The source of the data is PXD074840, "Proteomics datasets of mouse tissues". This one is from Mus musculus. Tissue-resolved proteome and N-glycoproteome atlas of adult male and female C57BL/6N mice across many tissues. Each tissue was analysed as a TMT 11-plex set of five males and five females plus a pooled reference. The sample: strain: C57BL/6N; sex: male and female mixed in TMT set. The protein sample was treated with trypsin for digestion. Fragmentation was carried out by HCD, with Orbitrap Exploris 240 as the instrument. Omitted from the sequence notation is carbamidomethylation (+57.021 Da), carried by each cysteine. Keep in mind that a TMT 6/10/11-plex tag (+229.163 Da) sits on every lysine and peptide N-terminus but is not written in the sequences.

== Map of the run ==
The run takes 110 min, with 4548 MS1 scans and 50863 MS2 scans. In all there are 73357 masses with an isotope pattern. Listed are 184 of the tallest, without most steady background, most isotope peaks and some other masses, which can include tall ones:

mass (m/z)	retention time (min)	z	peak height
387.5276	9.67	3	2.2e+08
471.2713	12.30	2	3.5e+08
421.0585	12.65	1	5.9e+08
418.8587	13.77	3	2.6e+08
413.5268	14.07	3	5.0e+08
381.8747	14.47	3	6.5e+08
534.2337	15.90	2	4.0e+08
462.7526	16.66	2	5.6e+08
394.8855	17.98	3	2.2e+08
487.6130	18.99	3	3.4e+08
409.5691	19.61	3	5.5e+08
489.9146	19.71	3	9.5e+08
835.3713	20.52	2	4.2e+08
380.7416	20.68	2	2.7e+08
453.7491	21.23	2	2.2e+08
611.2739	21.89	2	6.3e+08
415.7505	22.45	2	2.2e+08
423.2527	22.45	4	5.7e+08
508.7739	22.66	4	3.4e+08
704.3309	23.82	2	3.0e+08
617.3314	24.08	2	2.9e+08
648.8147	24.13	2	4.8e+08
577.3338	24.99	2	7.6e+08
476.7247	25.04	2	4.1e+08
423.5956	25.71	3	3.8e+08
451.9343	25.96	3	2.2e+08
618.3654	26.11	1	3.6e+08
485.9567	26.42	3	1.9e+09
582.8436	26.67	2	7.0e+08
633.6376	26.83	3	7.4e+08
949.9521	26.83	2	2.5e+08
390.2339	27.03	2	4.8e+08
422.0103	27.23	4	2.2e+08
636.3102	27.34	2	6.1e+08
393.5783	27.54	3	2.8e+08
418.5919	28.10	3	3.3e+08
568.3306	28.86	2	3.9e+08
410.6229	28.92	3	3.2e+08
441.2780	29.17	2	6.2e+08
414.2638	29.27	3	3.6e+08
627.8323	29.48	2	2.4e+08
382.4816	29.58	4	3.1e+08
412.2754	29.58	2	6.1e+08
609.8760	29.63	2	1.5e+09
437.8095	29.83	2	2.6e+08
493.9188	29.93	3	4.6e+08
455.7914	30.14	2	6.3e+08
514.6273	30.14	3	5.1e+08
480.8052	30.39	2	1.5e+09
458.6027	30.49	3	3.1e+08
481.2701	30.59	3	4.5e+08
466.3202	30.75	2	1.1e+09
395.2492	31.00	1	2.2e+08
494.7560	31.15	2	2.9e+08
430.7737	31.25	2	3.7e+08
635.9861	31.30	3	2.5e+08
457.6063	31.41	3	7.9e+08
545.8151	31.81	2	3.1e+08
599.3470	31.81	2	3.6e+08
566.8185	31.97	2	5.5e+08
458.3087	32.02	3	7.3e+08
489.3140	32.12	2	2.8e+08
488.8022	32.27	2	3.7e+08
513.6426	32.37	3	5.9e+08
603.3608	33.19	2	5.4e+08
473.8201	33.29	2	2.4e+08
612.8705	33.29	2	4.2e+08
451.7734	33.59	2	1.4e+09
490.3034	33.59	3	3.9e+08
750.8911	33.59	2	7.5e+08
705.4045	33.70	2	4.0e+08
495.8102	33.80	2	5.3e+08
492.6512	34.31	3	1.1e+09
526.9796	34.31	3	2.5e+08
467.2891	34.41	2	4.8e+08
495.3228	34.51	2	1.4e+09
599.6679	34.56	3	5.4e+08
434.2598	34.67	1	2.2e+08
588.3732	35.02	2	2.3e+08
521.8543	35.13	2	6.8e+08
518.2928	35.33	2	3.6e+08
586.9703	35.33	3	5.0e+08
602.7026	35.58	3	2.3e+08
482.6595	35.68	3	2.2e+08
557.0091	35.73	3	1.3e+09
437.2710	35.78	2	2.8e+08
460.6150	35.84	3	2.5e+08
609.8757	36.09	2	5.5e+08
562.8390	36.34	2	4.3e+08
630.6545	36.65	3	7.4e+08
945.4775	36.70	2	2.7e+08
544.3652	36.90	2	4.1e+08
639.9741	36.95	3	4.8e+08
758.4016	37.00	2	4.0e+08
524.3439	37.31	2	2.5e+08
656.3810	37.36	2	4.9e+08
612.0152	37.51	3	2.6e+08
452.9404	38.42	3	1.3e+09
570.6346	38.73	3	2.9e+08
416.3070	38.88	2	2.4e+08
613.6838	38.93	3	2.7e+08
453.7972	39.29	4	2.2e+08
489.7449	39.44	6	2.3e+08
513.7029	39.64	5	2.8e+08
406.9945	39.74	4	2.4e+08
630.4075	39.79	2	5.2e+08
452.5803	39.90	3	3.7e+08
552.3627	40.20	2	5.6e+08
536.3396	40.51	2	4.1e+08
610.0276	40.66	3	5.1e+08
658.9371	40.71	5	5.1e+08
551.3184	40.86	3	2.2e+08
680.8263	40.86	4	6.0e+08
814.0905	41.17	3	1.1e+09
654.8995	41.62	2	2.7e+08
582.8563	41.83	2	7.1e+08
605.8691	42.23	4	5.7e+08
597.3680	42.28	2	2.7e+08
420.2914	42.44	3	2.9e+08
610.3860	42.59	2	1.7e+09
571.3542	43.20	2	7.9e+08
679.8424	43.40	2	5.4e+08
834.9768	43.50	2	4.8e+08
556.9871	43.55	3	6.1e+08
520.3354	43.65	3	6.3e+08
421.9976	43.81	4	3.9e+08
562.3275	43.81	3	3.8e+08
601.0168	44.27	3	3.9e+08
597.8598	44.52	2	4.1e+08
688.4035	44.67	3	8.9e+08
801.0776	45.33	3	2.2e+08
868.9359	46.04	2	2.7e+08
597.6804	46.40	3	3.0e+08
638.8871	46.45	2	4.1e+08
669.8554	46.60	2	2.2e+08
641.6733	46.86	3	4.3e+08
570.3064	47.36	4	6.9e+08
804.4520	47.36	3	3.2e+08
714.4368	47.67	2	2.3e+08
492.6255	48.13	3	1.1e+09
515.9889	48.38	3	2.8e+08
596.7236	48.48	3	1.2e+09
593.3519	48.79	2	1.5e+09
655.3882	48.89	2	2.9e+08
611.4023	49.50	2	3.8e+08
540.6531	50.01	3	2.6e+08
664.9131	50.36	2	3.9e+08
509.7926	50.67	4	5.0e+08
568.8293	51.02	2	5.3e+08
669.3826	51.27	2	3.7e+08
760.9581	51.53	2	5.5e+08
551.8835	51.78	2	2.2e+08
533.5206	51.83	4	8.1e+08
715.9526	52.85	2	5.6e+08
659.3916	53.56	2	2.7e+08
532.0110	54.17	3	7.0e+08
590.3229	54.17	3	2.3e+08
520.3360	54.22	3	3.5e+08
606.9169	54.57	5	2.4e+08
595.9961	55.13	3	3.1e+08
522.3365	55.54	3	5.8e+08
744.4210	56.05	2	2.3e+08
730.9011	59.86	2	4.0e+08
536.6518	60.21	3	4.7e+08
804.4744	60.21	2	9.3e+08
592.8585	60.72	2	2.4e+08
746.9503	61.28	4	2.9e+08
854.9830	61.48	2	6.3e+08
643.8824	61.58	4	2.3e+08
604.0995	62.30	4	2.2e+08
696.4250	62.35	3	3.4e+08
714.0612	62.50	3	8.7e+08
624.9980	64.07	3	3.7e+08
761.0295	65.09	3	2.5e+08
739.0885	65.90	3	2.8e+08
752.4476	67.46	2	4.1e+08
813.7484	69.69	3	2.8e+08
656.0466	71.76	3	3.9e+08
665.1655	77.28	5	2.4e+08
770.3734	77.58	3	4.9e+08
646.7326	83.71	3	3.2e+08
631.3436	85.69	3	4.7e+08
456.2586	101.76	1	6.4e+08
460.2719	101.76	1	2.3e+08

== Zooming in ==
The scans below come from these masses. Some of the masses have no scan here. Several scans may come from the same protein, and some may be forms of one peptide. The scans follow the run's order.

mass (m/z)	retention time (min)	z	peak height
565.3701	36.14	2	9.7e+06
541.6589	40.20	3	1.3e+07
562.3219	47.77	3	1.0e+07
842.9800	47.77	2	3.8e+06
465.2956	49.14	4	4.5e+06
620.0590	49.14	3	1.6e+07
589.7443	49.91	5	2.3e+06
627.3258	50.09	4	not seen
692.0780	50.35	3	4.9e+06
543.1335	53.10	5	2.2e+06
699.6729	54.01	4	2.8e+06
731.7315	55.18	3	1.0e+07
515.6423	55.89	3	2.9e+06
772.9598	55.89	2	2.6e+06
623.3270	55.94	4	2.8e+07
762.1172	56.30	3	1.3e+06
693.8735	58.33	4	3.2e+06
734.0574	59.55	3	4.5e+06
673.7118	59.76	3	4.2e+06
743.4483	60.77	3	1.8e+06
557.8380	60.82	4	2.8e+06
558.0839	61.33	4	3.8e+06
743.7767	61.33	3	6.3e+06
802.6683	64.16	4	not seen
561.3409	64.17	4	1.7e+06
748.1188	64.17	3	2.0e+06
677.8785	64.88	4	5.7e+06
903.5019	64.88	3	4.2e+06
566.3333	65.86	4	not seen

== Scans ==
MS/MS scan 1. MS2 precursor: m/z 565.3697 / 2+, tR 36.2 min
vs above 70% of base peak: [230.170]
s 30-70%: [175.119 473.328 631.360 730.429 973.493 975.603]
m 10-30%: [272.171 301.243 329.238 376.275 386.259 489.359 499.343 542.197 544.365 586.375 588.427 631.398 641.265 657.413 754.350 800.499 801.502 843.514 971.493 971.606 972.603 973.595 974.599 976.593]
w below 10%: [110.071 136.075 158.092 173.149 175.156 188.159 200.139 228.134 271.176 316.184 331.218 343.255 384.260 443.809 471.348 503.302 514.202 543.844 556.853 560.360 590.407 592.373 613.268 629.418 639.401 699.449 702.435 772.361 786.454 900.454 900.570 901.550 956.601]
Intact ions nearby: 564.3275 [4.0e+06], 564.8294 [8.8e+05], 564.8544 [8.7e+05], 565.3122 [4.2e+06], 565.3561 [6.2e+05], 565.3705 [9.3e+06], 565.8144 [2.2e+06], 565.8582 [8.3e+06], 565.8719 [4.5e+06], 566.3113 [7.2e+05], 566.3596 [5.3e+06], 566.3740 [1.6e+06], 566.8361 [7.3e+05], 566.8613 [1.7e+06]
Peptide call: VGISAPK
Probability correct: 99%
Protein: AHNAK nucleoprotein (Ahnak, E9Q616)
Assigned peaks: 230.170 = cleaved tag; 301.243 = a1; 329.238 = b1; 376.275 = y1; 386.259 = b2; 471.348 = a3; 473.328 = y2; 499.343 = b3; 544.365 = y3; 556.853 = prec-NH3^2+; 586.375 = b4; 629.418 = a5; 631.398 = y4; 639.401 = b5-H2O; 657.413 = b5; 801.502 = y6
Probable second peptide in the scan: TTAQVLIR, 2+, precursor 565.86. Ions: 175.119 = y1; 503.302 = b3; 631.360 = b4; 699.449 = y6; 730.429 = b5; 800.499 = y7; 843.514 = b6; 956.601 = b7

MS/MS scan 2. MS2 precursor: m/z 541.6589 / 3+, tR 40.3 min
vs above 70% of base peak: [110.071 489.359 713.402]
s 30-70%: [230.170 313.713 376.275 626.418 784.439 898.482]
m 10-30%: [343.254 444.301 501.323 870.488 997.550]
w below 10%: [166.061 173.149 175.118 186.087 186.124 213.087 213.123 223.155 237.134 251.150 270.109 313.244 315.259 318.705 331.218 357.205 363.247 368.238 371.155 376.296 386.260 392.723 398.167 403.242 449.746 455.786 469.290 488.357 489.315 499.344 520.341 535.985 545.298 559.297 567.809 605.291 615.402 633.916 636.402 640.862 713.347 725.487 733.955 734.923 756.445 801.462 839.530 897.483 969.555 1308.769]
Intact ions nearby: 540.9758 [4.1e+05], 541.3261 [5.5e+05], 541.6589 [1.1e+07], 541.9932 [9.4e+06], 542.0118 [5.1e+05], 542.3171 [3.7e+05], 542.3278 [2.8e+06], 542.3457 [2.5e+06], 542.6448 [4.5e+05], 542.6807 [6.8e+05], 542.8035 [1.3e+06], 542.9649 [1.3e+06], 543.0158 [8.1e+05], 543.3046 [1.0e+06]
Peptide call: ITGPDANVHLK
Probability correct: 99%
Protein: AHNAK nucleoprotein (Ahnak, E9Q616)
Assigned peaks: 110.071 = imm H; 186.087 = int AN; 213.087 = int PD; 223.155 = int HL-CO; 230.170 = cleaved tag; 237.134 = int VH; 251.150 = int HL; 270.109 = int GPD; 313.713 = y3^2+; 315.259 = a1; 343.254 = b1; 363.247 = y4^2+; 371.155 = int TGPD; 376.275 = y1; 398.167 = int PDAN; 444.301 = b2; 455.786 = y6^2+; 489.359 = y2; 501.323 = b3; 535.985 = prec-NH3^3+; 559.297 = b9-NH3^2+; 567.809 = b9^2+; 626.418 = y3; 640.862 = y10^2+; 713.402 = b5; 725.487 = y4; 756.445 = a6; 784.439 = b6; 839.530 = y5; 870.488 = a7; 898.482 = b7; 969.555 = a8; 997.550 = b8

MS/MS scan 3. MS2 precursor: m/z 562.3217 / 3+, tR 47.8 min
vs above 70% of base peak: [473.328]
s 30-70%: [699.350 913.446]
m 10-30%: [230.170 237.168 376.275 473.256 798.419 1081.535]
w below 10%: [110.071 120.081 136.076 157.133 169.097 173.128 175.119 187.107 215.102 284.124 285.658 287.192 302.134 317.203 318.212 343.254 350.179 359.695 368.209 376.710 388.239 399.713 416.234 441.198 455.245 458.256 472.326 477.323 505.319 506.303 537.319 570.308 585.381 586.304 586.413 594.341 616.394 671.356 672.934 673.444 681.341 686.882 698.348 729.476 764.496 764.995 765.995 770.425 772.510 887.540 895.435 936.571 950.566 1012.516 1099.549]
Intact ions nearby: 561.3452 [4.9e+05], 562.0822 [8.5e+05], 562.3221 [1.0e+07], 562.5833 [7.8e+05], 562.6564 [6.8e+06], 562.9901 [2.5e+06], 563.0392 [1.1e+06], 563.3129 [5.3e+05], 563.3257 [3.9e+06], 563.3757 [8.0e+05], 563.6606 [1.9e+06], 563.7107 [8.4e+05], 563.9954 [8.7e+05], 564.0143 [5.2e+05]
Peptide call: GEGPEVDVSLPK
Probability correct: 99%
Protein: AHNAK nucleoprotein (Ahnak, E9Q616)
Assigned peaks: 169.097 = int VS-H2O; 187.107 = int VS; 215.102 = int VD; 230.170 = cleaved tag; 237.168 = y2^2+; 284.124 = int EGP; 287.192 = b1; 302.134 = int DVS; 376.275 = y1; 388.239 = a2; 416.234 = b2; 441.198 = int PEVD; 455.245 = b3-H2O; 473.256 = b3; 473.328 = y2; 570.308 = b4; 586.413 = y3; 671.356 = a5; 673.444 = y4; 681.341 = b5-H2O; 699.350 = b5; 770.425 = a6; 772.510 = y5; 798.419 = b6; 887.540 = y6; 895.435 = b7-H2O; 913.446 = b7; 1012.516 = b8; 1081.535 = b9-H2O; 1099.549 = b9

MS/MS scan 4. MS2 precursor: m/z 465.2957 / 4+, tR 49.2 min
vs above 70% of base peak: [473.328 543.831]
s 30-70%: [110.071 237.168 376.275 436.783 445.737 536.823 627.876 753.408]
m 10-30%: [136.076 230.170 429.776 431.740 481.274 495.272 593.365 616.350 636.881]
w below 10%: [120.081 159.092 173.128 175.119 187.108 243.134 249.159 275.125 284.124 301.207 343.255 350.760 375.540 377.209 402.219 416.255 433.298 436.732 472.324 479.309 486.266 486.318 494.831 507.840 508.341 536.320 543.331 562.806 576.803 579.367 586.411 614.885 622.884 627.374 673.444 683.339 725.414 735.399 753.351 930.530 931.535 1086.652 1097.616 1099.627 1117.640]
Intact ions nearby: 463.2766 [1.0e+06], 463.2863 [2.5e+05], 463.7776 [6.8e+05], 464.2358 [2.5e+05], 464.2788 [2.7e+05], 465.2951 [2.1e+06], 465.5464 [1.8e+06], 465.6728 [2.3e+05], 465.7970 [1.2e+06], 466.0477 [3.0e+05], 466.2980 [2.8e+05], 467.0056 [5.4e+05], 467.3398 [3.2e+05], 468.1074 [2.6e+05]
Peptide call: LKGDVDVSLPK
Probability correct: 99%
Protein: AHNAK nucleoprotein (Ahnak, E9Q616)
Assigned peaks: 187.108 = int VS; 230.170 = cleaved tag; 237.168 = y2^2+; 343.255 = b1; 350.760 = b2^2+; 376.275 = y1; 436.783 = b4^2+; 473.328 = y2; 486.318 = b5^2+; 543.831 = b6^2+; 586.411 = y3; 593.365 = b7^2+; 627.876 = b8-H2O^2+; 636.881 = b8^2+; 673.444 = y4; 1086.652 = b6

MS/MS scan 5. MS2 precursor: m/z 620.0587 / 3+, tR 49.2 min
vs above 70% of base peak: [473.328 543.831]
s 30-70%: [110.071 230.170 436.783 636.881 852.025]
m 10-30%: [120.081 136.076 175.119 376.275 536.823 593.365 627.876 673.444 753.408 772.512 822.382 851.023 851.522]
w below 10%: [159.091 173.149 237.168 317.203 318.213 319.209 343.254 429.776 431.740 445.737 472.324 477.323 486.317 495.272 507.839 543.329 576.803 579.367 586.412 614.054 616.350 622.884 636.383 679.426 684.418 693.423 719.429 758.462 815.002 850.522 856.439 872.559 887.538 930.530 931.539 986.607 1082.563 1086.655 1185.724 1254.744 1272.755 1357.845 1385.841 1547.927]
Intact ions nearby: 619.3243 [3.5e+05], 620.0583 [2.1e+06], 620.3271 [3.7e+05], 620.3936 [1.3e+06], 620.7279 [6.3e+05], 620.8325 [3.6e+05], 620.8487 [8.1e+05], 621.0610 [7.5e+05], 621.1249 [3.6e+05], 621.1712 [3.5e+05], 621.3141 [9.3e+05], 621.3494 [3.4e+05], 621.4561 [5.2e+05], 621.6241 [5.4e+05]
Same neutral mass as scan 4, in a different charge state and at about the same time. Recurring here: that scan's b6^2+, b7^2+, b8^2+, y1, y2, y2^2+, y3 and y4.
Peptide call: LKGDVDVSLPK
Probability correct: 99%
Protein: AHNAK nucleoprotein (Ahnak, E9Q616)
Assigned peaks: 230.170 = cleaved tag; 237.168 = y2^2+; 343.254 = b1; 376.275 = y1; 436.783 = b4^2+; 473.328 = y2; 486.317 = b5^2+; 543.831 = b6^2+; 586.412 = y3; 593.365 = b7^2+; 614.054 = prec-H2O^3+; 627.876 = b8-H2O^2+; 636.881 = b8^2+; 673.444 = y4; 684.418 = b9-H2O^2+; 693.423 = b9^2+; 758.462 = y10^2+; 772.512 = y5; 872.559 = b4; 887.538 = y6; 986.607 = y7; 1086.655 = b6; 1185.724 = b7; 1254.744 = b8-H2O; 1272.755 = b8; 1357.845 = a9; 1385.841 = b9

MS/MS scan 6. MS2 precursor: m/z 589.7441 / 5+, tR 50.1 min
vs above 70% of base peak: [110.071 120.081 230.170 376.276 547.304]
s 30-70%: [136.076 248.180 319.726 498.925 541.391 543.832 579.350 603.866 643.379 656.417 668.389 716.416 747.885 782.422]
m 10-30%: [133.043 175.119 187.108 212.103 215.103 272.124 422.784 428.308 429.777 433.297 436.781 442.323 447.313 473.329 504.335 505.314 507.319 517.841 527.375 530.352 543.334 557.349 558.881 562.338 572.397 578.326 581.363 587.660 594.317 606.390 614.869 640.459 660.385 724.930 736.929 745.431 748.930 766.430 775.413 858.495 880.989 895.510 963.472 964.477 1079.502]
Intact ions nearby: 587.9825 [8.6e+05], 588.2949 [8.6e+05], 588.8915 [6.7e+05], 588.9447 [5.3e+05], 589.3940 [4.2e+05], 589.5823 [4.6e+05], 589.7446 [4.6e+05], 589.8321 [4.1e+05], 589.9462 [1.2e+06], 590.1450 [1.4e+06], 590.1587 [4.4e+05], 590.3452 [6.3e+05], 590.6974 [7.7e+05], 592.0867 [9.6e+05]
Peptide call: VKGDLDAAGPNLEGDFKGPK
Probability correct: 99%
Protein: AHNAK nucleoprotein (Ahnak, E9Q616)
Assigned peaks: 120.081 = imm F; 230.170 = cleaved tag; 376.276 = y1; 429.777 = b4^2+; 473.329 = y2; 517.841 = y5^2+; 530.352 = y3; 543.832 = b6^2+; 579.350 = b7^2+; 603.866 = y7^2+; 614.869 = b8^2+; 643.379 = b9^2+; 668.389 = y8^2+; 716.416 = y9-NH3^2+; 724.930 = y9^2+; 736.929 = prec^4+; 748.930 = b11^2+

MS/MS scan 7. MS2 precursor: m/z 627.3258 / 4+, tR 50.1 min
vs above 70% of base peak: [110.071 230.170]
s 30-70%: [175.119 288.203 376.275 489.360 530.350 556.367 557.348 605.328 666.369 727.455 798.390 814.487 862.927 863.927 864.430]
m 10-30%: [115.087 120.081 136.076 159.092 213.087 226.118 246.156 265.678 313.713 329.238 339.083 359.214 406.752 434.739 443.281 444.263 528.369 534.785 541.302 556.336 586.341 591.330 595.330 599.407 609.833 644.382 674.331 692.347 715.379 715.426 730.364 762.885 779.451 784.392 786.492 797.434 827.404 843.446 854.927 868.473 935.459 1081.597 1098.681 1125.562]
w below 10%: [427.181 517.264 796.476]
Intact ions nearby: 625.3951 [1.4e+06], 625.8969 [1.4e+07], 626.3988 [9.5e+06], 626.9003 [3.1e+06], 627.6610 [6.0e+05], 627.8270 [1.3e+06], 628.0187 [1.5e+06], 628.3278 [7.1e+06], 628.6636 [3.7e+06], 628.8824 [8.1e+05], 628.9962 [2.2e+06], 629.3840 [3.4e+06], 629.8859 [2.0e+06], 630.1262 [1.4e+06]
Peptide call: VDISAPDM(+15.99)DVHGPDWHLK
Probability correct: 99%
Protein: AHNAK nucleoprotein (Ahnak, E9Q616)
Assigned peaks: 110.071 = imm H; 159.092 = imm W; 230.170 = cleaved tag; 313.713 = y3^2+; 329.238 = b1; 376.275 = y1; 406.752 = y4^2+; 444.263 = b2; 489.360 = y2; 541.302 = y7^2+; 557.348 = b3; 609.833 = y8^2+; 644.382 = b4; 1081.597 = y7; 1125.562 = b9-CH4SO

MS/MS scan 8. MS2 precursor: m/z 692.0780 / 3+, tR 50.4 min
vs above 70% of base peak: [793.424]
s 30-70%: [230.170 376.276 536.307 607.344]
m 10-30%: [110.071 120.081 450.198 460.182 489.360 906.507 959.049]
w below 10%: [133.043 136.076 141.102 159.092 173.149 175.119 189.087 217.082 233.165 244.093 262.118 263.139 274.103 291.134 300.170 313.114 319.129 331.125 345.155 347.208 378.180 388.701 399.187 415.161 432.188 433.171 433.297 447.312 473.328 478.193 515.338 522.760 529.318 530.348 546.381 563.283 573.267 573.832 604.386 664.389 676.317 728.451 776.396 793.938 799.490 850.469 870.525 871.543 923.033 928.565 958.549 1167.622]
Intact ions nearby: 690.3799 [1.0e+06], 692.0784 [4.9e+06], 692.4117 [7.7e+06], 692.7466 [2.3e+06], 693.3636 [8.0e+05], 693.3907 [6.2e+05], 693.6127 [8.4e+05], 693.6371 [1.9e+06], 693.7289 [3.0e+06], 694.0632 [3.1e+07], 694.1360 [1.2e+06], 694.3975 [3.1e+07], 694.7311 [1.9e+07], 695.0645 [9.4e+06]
Peptide call: MEGELKGPGIDIK
Probability correct: 99%
Protein: AHNAK nucleoprotein (Ahnak, E9Q616)
Assigned peaks: 230.170 = cleaved tag; 376.276 = y1; 489.360 = y2; 573.832 = b6^2+; 604.386 = y3; 676.317 = b4; 871.543 = y6; 928.565 = y7

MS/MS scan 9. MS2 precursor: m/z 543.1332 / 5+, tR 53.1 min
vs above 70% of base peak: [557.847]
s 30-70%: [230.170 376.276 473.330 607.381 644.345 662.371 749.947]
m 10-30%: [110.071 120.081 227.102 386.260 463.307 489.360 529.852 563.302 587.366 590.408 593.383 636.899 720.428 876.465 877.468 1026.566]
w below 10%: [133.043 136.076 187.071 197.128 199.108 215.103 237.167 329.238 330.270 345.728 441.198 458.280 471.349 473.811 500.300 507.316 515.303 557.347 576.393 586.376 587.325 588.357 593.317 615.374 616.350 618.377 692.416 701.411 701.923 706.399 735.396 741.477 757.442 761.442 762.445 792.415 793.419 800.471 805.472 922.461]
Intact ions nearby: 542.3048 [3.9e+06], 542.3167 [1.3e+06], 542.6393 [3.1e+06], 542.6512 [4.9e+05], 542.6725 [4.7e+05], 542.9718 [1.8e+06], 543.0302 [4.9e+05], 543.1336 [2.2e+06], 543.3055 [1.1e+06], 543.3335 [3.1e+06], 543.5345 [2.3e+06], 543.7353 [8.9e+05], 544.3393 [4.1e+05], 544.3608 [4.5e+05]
Peptide call: VEGEIKVPEVDIKDPK
Probability correct: 99%
Protein: AHNAK nucleoprotein (Ahnak, E9Q616)
Assigned peaks: 187.071 = int EG; 197.128 = int VP; 199.108 = int PE-CO; 215.103 = int VD; 227.102 = int PE; 230.170 = cleaved tag; 237.167 = y2^2+; 329.238 = b1; 376.276 = y1; 441.198 = int PEVD; 458.280 = b2; 471.349 = int IK; 473.330 = y2; 500.300 = y9^3+; 515.303 = b3; 529.852 = y5^2+; 557.847 = b6^2+; 586.376 = int DIK; 587.366 = y6^2+; 588.357 = y3; 607.381 = b7^2+; 616.350 = a4; 636.899 = y7^2+; 644.345 = b4; 692.416 = y8-H2O^2+; 720.428 = b9^2+; 749.947 = y9^2+; 761.442 = b10-NH3^2+

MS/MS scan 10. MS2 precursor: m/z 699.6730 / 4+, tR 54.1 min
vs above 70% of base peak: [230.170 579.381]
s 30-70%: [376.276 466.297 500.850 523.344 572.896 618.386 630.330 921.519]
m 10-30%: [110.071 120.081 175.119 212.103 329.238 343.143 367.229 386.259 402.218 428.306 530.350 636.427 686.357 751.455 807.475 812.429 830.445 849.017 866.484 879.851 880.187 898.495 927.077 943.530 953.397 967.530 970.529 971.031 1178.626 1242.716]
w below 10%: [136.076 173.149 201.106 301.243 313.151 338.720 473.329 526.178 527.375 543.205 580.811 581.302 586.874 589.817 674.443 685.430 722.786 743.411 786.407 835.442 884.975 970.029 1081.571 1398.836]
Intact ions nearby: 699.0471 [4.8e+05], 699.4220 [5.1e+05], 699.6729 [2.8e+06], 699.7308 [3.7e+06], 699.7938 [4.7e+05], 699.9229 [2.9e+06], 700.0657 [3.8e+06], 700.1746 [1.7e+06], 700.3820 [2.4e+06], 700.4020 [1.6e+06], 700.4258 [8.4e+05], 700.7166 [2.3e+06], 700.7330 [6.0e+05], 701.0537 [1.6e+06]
Peptide call: GDLDISIPKPEGDLKGPK
Probability correct: 99%
Protein: AHNAK nucleoprotein (Ahnak, E9Q616)
Assigned peaks: 230.170 = cleaved tag; 376.276 = y1; 402.218 = b2; 473.329 = y2; 500.850 = y5^2+; 530.350 = y3; 586.874 = y7^2+; 618.386 = y11^3+; 630.330 = b4; 722.786 = y14^3+; 743.411 = b5; 807.475 = b17^3+; 812.429 = b6-H2O; 830.445 = b6; 898.495 = b13^2+; 927.077 = y11^2+; 943.530 = b7; 1398.836 = y9
Probable second peptide in the scan: HVIPMNPNTDDLFK, 3+, precursor 700.38. Ions: 466.297 = b2; 523.344 = y2; 579.381 = b3; 636.427 = y3; 751.455 = y4; 866.484 = y5; 921.519 = b6; 967.530 = y6; 1081.571 = y7; 1178.626 = y8

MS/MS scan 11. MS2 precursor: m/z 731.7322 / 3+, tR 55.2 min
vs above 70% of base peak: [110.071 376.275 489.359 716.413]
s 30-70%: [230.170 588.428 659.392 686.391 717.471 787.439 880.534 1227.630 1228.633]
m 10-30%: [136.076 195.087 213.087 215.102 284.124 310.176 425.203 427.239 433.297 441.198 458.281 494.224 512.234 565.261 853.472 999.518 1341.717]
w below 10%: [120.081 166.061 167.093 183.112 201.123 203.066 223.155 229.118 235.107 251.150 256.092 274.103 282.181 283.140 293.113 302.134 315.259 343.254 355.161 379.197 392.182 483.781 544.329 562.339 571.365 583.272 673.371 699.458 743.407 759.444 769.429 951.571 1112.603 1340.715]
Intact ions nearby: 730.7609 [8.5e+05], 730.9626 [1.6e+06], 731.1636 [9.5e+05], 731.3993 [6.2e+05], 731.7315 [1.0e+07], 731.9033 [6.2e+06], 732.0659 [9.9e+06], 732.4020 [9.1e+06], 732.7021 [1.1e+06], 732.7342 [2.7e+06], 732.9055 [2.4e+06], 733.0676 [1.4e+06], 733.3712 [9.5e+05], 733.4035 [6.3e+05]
Peptide call: LDIDTPDIDIHGPEGK
Probability correct: 99%
Protein: AHNAK nucleoprotein (Ahnak, E9Q616)
Assigned peaks: 110.071 = imm H; 167.093 = int HG-CO; 195.087 = int HG; 201.123 = int DI-CO; 213.087 = int PD; 223.155 = int IH-CO; 229.118 = int DI; 230.170 = cleaved tag; 251.150 = int IH; 284.124 = int GPE; 315.259 = a1; 343.254 = b1; 376.275 = y1; 427.239 = y6^2+; 433.297 = y2; 441.198 = int PDID; 458.281 = b2; 483.781 = y7^2+; 544.329 = y3-H2O; 562.339 = y3; 571.365 = b3; 659.392 = y4; 686.391 = b4; 716.413 = y5; 759.444 = a5; 769.429 = b5-H2O; 787.439 = b5; 853.472 = y6; 999.518 = b7; 1112.603 = b8; 1227.630 = b9; 1228.633 = b9 iso1; 1340.715 = b10; 1341.717 = b10 iso1

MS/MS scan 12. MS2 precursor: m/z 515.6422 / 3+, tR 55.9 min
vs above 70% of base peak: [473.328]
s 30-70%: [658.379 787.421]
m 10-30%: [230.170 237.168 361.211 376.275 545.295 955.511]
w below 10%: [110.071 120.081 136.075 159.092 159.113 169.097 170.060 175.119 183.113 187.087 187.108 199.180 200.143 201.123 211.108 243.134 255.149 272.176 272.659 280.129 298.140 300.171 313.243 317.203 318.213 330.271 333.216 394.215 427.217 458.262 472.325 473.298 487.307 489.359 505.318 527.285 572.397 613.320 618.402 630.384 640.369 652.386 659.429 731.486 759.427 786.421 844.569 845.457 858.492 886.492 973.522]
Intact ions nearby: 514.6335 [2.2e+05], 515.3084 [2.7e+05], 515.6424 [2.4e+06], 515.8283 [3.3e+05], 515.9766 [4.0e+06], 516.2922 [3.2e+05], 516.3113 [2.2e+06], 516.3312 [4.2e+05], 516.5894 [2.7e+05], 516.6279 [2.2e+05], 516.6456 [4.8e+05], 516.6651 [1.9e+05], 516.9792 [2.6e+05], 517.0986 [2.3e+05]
Peptide call: MPSLEVSVPK
Probability correct: 99%
Protein: AHNAK nucleoprotein (Ahnak, E9Q616)
Assigned peaks: 159.113 = int VS-CO; 169.097 = int VS-H2O; 183.113 = int SL-H2O; 187.108 = int VS; 201.123 = int SL; 230.170 = cleaved tag; 237.168 = y2^2+; 243.134 = int LE; 333.216 = a1; 361.211 = b1; 376.275 = y1; 427.217 = int PSLE; 458.262 = b2; 473.328 = y2; 527.285 = b3-H2O; 545.295 = b3; 572.397 = y3; 613.320 = int PSLEVS; 630.384 = a4; 640.369 = b4-H2O; 658.379 = b4; 659.429 = y4; 759.427 = a5; 787.421 = b5; 858.492 = a6; 886.492 = b6; 955.511 = b7-H2O; 973.522 = b7

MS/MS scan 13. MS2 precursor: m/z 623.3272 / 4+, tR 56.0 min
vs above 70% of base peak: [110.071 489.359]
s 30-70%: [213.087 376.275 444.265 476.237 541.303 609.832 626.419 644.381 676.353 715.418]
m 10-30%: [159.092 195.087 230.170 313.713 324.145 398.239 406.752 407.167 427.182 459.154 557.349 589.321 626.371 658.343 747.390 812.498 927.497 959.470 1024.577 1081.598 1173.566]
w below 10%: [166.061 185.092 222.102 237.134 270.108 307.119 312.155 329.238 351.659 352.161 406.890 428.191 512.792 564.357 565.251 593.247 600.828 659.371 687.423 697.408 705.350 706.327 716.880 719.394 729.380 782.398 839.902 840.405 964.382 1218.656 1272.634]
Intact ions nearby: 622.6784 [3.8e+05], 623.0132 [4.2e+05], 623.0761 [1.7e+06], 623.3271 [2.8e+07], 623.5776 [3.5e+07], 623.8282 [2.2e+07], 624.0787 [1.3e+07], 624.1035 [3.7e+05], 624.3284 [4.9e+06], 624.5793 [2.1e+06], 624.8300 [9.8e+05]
Against scan 7, this peptide measures about 15.99 Da lighter. Recurring here: that scan's b4, y1, y2, y3^2+, y4^2+, y7, y7^2+ and y8^2+.
Peptide call: VDISAPDMDVHGPDWHLK
Probability correct: 80%
Runners-up: MDISAPDVDVHGPDWHLK [5%]
Protein: AHNAK nucleoprotein (Ahnak, E9Q616), if the peptide is right
Assigned peaks, assuming the first: 110.071 = imm H; 159.092 = imm W; 185.092 = int PD-CO; 195.087 = int HG; 213.087 = int PD; 230.170 = cleaved tag; 237.134 = int VH; 270.108 = int GPD; 313.713 = y3^2+; 324.145 = int WH; 329.238 = b1; 352.161 = int DVH; 376.275 = y1; 398.239 = y4-NH3^2+; 406.752 = y4^2+; 406.890 = y8^3+; 407.167 = int HGPD; 444.265 = b2; 459.154 = int PDMD; 489.359 = y2; 512.792 = y6^2+; 541.303 = y7^2+; 557.349 = b3; 600.828 = y8-H2O^2+; 609.832 = y8^2+; 626.371 = b4-H2O; 626.419 = y3; 644.381 = b4; 659.371 = y9^2+; 687.423 = a5; 697.408 = b5-H2O; 705.350 = b11^2+; 715.418 = b5; 716.880 = y10^2+; 812.498 = y4; 839.902 = b14^2+; 840.405 = b14^2+ iso1; 927.497 = b7; 1024.577 = y6; 1081.598 = y7; 1173.566 = b9; 1218.656 = y8; 1272.634 = b10

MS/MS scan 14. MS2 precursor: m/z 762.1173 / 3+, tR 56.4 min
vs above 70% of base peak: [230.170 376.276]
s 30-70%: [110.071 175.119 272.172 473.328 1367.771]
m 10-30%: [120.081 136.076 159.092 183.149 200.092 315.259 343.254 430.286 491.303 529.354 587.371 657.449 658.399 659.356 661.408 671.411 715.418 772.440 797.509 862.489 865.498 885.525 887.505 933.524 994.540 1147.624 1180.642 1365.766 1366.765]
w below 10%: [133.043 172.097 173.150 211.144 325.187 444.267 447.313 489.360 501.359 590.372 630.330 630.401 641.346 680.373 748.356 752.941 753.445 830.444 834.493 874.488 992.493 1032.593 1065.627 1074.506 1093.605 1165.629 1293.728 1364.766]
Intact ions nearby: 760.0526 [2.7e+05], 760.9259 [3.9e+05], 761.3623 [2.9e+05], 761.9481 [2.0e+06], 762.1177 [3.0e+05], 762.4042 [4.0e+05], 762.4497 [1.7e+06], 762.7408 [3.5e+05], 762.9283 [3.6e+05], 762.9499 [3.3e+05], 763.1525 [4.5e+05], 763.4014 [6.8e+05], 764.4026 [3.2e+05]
Relative to scan 10, the neutral mass is about 511.33 Da lighter. Shared peaks include scan 10's b4, b6 and y1. Moved by the same mass, divided by the ion's charge: scan 10's y9 to 887.505 (y6 here), y11^2+ to 671.411 (y8^2+ here).
Peptide call: GDLDISIPKPEGDLK
Probability correct: 99%
Protein: AHNAK nucleoprotein (Ahnak, E9Q616)
Assigned peaks: 230.170 = cleaved tag; 376.276 = y1; 489.360 = y2; 630.330 = b4; 661.408 = y4; 671.411 = y8^2+; 772.440 = y5-H2O; 830.444 = b6; 885.525 = y12^2+; 887.505 = y6
Probable second peptide in the scan: LSVEGFAVDK, 2+, precursor 761.95. Ions: 430.286 = b2; 491.303 = y2; 529.354 = b3; 590.372 = y3; 658.399 = b4; 715.418 = b5; 862.489 = b6; 865.498 = y6; 933.524 = b7; 994.540 = y7; 1032.593 = b8; 1093.605 = y8; 1147.624 = b9; 1180.642 = y9

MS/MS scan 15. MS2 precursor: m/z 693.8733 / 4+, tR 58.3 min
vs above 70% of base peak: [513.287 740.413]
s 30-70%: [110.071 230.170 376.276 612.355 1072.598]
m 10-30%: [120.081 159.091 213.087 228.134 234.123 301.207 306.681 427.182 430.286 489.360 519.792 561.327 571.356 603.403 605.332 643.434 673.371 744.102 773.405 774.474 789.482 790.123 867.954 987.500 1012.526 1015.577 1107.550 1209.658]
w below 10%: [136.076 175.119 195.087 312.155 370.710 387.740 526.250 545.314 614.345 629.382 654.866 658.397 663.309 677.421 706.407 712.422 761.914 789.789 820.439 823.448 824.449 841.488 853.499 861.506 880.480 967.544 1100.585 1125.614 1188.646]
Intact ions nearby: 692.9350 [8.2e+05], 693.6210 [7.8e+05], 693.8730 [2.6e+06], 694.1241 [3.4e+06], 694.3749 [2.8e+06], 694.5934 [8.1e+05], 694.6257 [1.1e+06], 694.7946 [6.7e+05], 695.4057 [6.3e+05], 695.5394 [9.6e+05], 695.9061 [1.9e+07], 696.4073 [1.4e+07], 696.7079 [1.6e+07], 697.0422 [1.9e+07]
Peptide call: APDVQLNAPDVDVHGPEWNLK
Probability correct: 99%
Protein: AHNAK nucleoprotein (Ahnak, E9Q616)
Assigned peaks: 110.071 = imm H; 159.091 = imm W; 195.087 = int HG; 213.087 = int PD; 228.134 = int VQ; 230.170 = cleaved tag; 301.207 = b1; 312.155 = int PDV; 376.276 = y1; 427.182 = int PDVD; 489.360 = y2; 513.287 = b3; 526.250 = int PDVDV; 603.403 = y3; 605.332 = y8^2+; 612.355 = b4; 654.866 = y9^2+; 663.309 = int PDVDVH; 712.422 = a5; 740.413 = b5; 761.914 = y11^2+; 789.482 = y4; 853.499 = b6; 867.954 = y13^2+; 967.544 = b7; 1015.577 = y6; 1072.598 = y7; 1209.658 = y8

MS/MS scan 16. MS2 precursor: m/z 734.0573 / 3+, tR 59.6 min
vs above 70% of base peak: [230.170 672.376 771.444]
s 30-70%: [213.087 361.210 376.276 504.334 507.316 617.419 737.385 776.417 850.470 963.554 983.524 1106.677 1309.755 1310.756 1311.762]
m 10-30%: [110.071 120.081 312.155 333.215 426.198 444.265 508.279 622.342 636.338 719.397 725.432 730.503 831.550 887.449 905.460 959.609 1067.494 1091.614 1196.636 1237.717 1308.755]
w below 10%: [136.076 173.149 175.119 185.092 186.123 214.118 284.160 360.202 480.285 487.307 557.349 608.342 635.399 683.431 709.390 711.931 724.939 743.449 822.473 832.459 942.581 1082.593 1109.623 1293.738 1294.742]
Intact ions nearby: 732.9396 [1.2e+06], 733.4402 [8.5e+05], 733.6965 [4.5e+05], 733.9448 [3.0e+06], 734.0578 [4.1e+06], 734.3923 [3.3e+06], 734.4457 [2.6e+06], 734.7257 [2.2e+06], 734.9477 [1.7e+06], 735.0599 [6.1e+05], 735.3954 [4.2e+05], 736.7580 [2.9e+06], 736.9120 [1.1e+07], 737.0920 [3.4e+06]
Peptide call: VDIDVPDVNVEGPDMK
Probability correct: 99%
Protein: AHNAK nucleoprotein (Ahnak, E9Q616)
Assigned peaks: 230.170 = cleaved tag; 312.155 = int DVP; 360.202 = y4^2+; 376.276 = y1; 426.198 = int PDVN; 444.265 = b2; 507.316 = y2; 557.349 = b3; 622.342 = y3; 672.376 = b4; 719.397 = y4; 743.449 = a5; 771.444 = b5; 776.417 = y5; 887.449 = y6-H2O; 905.460 = y6; 983.524 = b7; 1082.593 = b8; 1196.636 = b9

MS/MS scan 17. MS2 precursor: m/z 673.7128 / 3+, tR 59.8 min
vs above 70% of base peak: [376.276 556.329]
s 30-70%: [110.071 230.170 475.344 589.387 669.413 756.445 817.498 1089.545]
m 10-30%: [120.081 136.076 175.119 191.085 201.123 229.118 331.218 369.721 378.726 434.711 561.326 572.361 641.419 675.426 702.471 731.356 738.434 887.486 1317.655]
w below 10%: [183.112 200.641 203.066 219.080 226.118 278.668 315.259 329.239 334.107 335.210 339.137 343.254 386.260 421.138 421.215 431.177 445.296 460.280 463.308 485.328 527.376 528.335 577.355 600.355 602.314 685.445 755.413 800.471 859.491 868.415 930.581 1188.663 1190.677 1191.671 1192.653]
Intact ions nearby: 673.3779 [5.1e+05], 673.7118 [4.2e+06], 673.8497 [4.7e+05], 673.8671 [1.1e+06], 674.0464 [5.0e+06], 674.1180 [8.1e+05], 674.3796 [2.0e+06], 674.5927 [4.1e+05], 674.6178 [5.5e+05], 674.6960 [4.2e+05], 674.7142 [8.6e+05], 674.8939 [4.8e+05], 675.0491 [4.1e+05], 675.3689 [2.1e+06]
Peptide call: TPQISMSDIDLNVK
Probability correct: 99%
Protein: AHNAK nucleoprotein (Ahnak, E9Q616)
Assigned peaks: 183.112 = int IS-H2O; 191.085 = int SM-CO; 201.123 = int IS; 203.066 = int SD; 219.080 = int SM; 226.118 = int PQ; 229.118 = int DI; 230.170 = cleaved tag; 331.218 = b1; 334.107 = int MSD; 376.276 = y1; 421.138 = int SMSD; 431.177 = int SDID; 475.344 = y2; 528.335 = a3; 556.329 = b3; 572.361 = y3-NH3; 589.387 = y3; 641.419 = a4; 669.413 = b4; 685.445 = y4-NH3; 702.471 = y4; 738.434 = b5-H2O; 756.445 = b5; 800.471 = y5-NH3; 817.498 = y5; 859.491 = a6; 887.486 = b6; 930.581 = y6; 1089.545 = b8; 1317.655 = b10

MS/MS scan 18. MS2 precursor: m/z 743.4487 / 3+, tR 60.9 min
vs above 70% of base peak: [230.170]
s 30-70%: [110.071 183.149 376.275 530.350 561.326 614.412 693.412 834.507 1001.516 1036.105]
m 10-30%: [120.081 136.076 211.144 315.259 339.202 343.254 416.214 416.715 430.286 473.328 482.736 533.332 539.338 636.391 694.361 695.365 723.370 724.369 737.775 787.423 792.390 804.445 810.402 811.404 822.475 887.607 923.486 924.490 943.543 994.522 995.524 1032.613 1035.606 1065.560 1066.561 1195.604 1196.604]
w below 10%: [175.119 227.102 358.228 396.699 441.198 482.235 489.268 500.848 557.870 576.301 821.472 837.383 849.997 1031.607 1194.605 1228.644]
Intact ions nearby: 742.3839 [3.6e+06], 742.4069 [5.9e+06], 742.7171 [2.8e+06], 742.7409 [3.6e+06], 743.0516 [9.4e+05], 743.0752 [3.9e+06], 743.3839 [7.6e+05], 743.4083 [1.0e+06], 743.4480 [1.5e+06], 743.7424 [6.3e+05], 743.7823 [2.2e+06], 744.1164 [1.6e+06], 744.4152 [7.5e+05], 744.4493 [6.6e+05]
Peptide call: ISMPEVDLNLKGPK
Probability correct: 98%
Protein: AHNAK nucleoprotein (Ahnak, E9Q616)
Assigned peaks: 230.170 = cleaved tag; 315.259 = a1; 343.254 = b1; 376.275 = y1; 430.286 = b2; 441.198 = int PEVD; 473.328 = y2; 500.848 = y5^2+; 530.350 = y3; 533.332 = a3; 557.870 = y6^2+; 561.326 = b3; 614.412 = y7^2+; 737.775 = prec-NH3^3+; 787.423 = b5; 834.507 = y11^2+; 849.997 = b11^2+; 887.607 = y4; 943.543 = y13^2+; 1001.516 = b7; 1228.644 = b9
Probable second peptide in the scan: QMSFSLAAEPIQGPYK, 3+, precursor 742.41. Ions: 489.268 = b2; 539.338 = y2; 576.301 = b3; 636.391 = y3; 693.412 = y4; 723.370 = b4; 810.402 = b5; 821.472 = y5; 923.486 = b6; 994.522 = b7; 1031.607 = y7; 1065.560 = b8; 1194.605 = b9

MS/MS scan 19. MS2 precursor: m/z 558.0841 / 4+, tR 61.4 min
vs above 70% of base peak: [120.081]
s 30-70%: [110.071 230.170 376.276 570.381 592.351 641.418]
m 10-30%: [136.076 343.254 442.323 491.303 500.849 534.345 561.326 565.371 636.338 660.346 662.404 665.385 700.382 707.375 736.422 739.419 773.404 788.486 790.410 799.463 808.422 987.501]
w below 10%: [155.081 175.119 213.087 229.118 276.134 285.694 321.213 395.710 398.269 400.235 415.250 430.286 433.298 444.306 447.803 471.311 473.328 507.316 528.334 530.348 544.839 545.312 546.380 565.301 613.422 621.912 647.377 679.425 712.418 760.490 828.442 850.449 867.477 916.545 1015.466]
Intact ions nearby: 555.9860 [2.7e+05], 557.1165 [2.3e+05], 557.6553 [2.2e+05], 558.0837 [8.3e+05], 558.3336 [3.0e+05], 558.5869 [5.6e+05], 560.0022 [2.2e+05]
Peptide call: ISMPDVDLELKGPK
Probability correct: 99%
Protein: AHNAK nucleoprotein (Ahnak, E9Q616)
Assigned peaks: 230.170 = cleaved tag; 343.254 = b1; 376.276 = y1; 430.286 = b2; 444.306 = y4^2+; 473.328 = y2; 500.849 = y5^2+; 530.348 = y3; 561.326 = b3; 565.371 = y6^2+; 621.912 = y7^2+; 679.425 = y8^2+; 773.404 = b5; 987.501 = b7

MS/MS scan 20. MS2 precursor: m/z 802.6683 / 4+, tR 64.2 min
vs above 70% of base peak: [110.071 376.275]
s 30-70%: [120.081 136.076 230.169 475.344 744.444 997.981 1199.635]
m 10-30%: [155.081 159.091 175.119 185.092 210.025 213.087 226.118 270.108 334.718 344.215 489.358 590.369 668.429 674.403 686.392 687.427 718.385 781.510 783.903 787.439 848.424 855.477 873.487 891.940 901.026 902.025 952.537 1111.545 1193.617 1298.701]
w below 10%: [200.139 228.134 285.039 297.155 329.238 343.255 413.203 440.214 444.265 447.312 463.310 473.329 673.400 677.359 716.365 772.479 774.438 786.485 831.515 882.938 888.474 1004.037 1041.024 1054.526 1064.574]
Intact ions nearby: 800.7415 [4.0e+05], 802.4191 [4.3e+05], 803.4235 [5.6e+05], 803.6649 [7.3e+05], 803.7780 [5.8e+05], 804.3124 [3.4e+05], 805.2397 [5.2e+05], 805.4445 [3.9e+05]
Peptide call: VDLETPSLDVHMESPDINIEGPDVK
Probability correct: 99%
Protein: AHNAK nucleoprotein (Ahnak, E9Q616)
Assigned peaks: 110.071 = imm H; 155.081 = int GP; 185.092 = int PS; 200.139 = int IN-CO; 213.087 = int PD; 228.134 = int IN; 230.169 = cleaved tag; 270.108 = int GPD; 329.238 = b1; 344.215 = y4^2+; 376.275 = y1; 413.203 = int PSLD; 440.214 = int PDIN; 444.265 = b2; 475.344 = y2; 590.369 = y3; 686.392 = b4; 687.427 = y4; 718.385 = b11^2+; 744.444 = y5; 783.903 = b12^2+; 787.439 = b5; 848.424 = b13^2+; 855.477 = y6-H2O; 873.487 = y6; 882.938 = b14-H2O^2+; 891.940 = b14^2+; 997.981 = b16^2+; 1054.526 = b17^2+; 1111.545 = b18^2+; 1199.635 = b9; 1298.701 = b10

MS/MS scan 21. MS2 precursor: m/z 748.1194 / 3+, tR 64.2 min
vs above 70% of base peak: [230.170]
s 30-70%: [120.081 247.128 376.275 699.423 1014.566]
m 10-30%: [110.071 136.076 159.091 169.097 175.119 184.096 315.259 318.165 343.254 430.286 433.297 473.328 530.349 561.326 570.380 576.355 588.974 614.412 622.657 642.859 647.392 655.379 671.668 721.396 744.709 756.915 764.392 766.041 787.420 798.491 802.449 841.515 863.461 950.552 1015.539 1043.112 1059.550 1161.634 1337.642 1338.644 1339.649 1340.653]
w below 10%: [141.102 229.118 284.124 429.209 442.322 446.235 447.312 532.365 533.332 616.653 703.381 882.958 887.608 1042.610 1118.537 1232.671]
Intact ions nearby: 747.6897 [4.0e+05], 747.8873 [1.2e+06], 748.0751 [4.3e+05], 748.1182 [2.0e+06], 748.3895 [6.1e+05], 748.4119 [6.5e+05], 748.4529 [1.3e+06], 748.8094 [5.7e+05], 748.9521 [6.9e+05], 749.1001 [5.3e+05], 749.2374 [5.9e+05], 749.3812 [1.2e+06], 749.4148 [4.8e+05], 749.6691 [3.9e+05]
Peptide call: ISMPEIDLNLKGPK
Probability correct: 99%
Protein: AHNAK nucleoprotein (Ahnak, E9Q616)
Assigned peaks: 230.170 = cleaved tag; 315.259 = a1; 343.254 = b1; 376.275 = y1; 430.286 = b2; 473.328 = y2; 530.349 = y3; 533.332 = a3; 561.326 = b3; 614.412 = y7^2+; 787.420 = b5; 841.515 = y11^2+; 887.608 = y4; 950.552 = y13^2+; 1015.539 = b7

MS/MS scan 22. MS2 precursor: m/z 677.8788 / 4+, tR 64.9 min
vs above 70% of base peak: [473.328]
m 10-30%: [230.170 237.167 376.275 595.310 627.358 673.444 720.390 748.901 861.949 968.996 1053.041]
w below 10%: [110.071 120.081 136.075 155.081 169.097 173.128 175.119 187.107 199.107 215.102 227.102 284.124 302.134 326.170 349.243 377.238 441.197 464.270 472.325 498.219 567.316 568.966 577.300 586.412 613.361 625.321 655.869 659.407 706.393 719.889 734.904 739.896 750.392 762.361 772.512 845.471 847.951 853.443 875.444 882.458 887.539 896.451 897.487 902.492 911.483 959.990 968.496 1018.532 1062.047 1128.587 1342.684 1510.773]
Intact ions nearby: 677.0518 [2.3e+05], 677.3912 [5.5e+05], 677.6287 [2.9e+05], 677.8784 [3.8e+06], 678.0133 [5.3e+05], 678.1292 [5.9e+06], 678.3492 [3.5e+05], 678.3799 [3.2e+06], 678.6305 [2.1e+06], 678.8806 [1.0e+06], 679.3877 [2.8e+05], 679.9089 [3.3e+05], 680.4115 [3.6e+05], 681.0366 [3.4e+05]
Against scan 3, this peptide measures about 1023.54 Da heavier. The peaks in common include scan 3's y1, y2, y2^2+, y3, y4, y5 and y6.
Peptide call: FSMPGFKGEGPEVDVSLPK
Probability correct: 99%
Protein: AHNAK nucleoprotein (Ahnak, E9Q616)
Assigned peaks: 120.081 = imm F; 155.081 = int PG; 169.097 = int VS-H2O; 187.107 = int VS; 199.107 = int PE-CO; 215.102 = int VD; 227.102 = int PE; 230.170 = cleaved tag; 237.167 = y2^2+; 284.124 = int EGP; 302.134 = int DVS; 326.170 = int PEV; 349.243 = a1; 376.275 = y1; 377.238 = b1; 441.197 = int PEVD; 464.270 = b2; 473.328 = y2; 567.316 = a3; 577.300 = b3-H2O; 586.412 = y3; 595.310 = b3; 627.358 = b7^2+; 655.869 = b8^2+; 659.407 = int PGFK; 673.444 = y4; 719.889 = y12-NH3^2+; 720.390 = b9^2+; 739.896 = b10-H2O^2+; 748.901 = b10^2+; 772.512 = y5; 845.471 = int PGFKGE; 853.443 = b12-NH3^2+; 861.949 = b12^2+; 887.539 = y6; 896.451 = b6; 911.483 = b13^2+; 959.990 = b14-H2O^2+; 968.996 = b14^2+; 1018.532 = b15^2+; 1053.041 = b16-H2O^2+; 1062.047 = b16^2+

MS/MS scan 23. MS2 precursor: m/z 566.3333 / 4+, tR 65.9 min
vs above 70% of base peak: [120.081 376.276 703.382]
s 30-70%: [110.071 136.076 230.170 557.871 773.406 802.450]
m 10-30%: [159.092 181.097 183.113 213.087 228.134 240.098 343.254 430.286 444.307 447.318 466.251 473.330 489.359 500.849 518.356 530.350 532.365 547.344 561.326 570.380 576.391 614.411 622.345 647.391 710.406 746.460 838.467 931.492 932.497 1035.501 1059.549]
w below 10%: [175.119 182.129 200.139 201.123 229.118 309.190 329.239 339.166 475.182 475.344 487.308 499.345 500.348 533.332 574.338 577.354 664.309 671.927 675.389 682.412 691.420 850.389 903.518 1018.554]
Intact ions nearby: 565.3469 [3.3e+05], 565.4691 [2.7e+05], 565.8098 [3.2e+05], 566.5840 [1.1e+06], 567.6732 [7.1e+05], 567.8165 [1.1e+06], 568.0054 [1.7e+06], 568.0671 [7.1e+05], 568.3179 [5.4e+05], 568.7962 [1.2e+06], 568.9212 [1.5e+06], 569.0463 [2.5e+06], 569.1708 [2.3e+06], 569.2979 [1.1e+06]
Peptide call: ISMPDFDLNLKGPK
Probability correct: 99%
Protein: AHNAK nucleoprotein (Ahnak, E9Q616)
Assigned peaks: 120.081 = imm F; 230.170 = cleaved tag; 343.254 = b1; 376.276 = y1; 430.286 = b2; 444.307 = y4^2+; 473.330 = y2; 475.182 = int PDFD; 500.849 = y5^2+; 530.350 = y3; 533.332 = a3; 557.871 = y6^2+; 561.326 = b3; 614.411 = y7^2+; 671.927 = y8^2+; 773.406 = b5; 1035.501 = b7

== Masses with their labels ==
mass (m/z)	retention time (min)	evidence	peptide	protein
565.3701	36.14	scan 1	VGISAPK	Ahnak
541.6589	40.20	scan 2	ITGPDANVHLK	Ahnak
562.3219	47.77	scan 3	GEGPEVDVSLPK	Ahnak
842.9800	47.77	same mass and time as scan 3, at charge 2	GEGPEVDVSLPK	Ahnak
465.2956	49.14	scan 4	LKGDVDVSLPK	Ahnak
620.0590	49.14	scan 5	LKGDVDVSLPK	Ahnak
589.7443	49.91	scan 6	VKGDLDAAGPNLEGDFKGPK	Ahnak
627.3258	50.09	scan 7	VDISAPDM(+15.99)DVHGPDWHLK	Ahnak
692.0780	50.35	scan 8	MEGELKGPGIDIK	Ahnak
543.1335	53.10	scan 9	VEGEIKVPEVDIKDPK	Ahnak
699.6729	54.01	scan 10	GDLDISIPKPEGDLKGPK	Ahnak
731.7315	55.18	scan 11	LDIDTPDIDIHGPEGK	Ahnak
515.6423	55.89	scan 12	MPSLEVSVPK	Ahnak
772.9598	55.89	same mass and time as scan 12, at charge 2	MPSLEVSVPK	Ahnak
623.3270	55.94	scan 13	VDISAPDMDVHGPDWHLK (uncertain)	Ahnak, if the peptide is right
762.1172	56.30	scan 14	GDLDISIPKPEGDLK	Ahnak
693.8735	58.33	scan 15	APDVQLNAPDVDVHGPEWNLK	Ahnak
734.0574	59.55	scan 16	VDIDVPDVNVEGPDMK	Ahnak
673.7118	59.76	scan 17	TPQISMSDIDLNVK	Ahnak
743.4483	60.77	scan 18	ISMPEVDLNLKGPK	Ahnak
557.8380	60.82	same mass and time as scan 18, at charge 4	ISMPEVDLNLKGPK	Ahnak
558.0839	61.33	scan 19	ISMPDVDLELKGPK	Ahnak
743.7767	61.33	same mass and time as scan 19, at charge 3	ISMPDVDLELKGPK	Ahnak
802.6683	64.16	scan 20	VDLETPSLDVHMESPDINIEGPDVK	Ahnak
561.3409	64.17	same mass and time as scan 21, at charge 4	ISMPEIDLNLKGPK	Ahnak
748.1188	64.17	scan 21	ISMPEIDLNLKGPK	Ahnak
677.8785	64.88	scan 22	FSMPGFKGEGPEVDVSLPK	Ahnak
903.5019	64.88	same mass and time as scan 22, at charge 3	FSMPGFKGEGPEVDVSLPK	Ahnak
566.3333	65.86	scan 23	ISMPDFDLNLKGPK	Ahnak

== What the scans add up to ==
- Scans 1, 2, 3, 4, 5, 6, 7, 8, 9, 10, 11, 12, 14, 15, 16, 17, 18, 19, 20, 21, 22 and 23: 21 peptides of AHNAK nucleoprotein (Ahnak, E9Q616). These scans cover residues 3157-3176, 3181-3201, 3338-3356, 3552-3567, 4035-4059, 4076-4093, 4188-4200, 4237-4250, 4294-4307, 4313-4330, 4338-4353, 4371-4384, 4594-4609, 4627-4640, 4684-4704, 4708-4714 and 4727-4751 of its 5656 residues. Scan 13 may belong here too.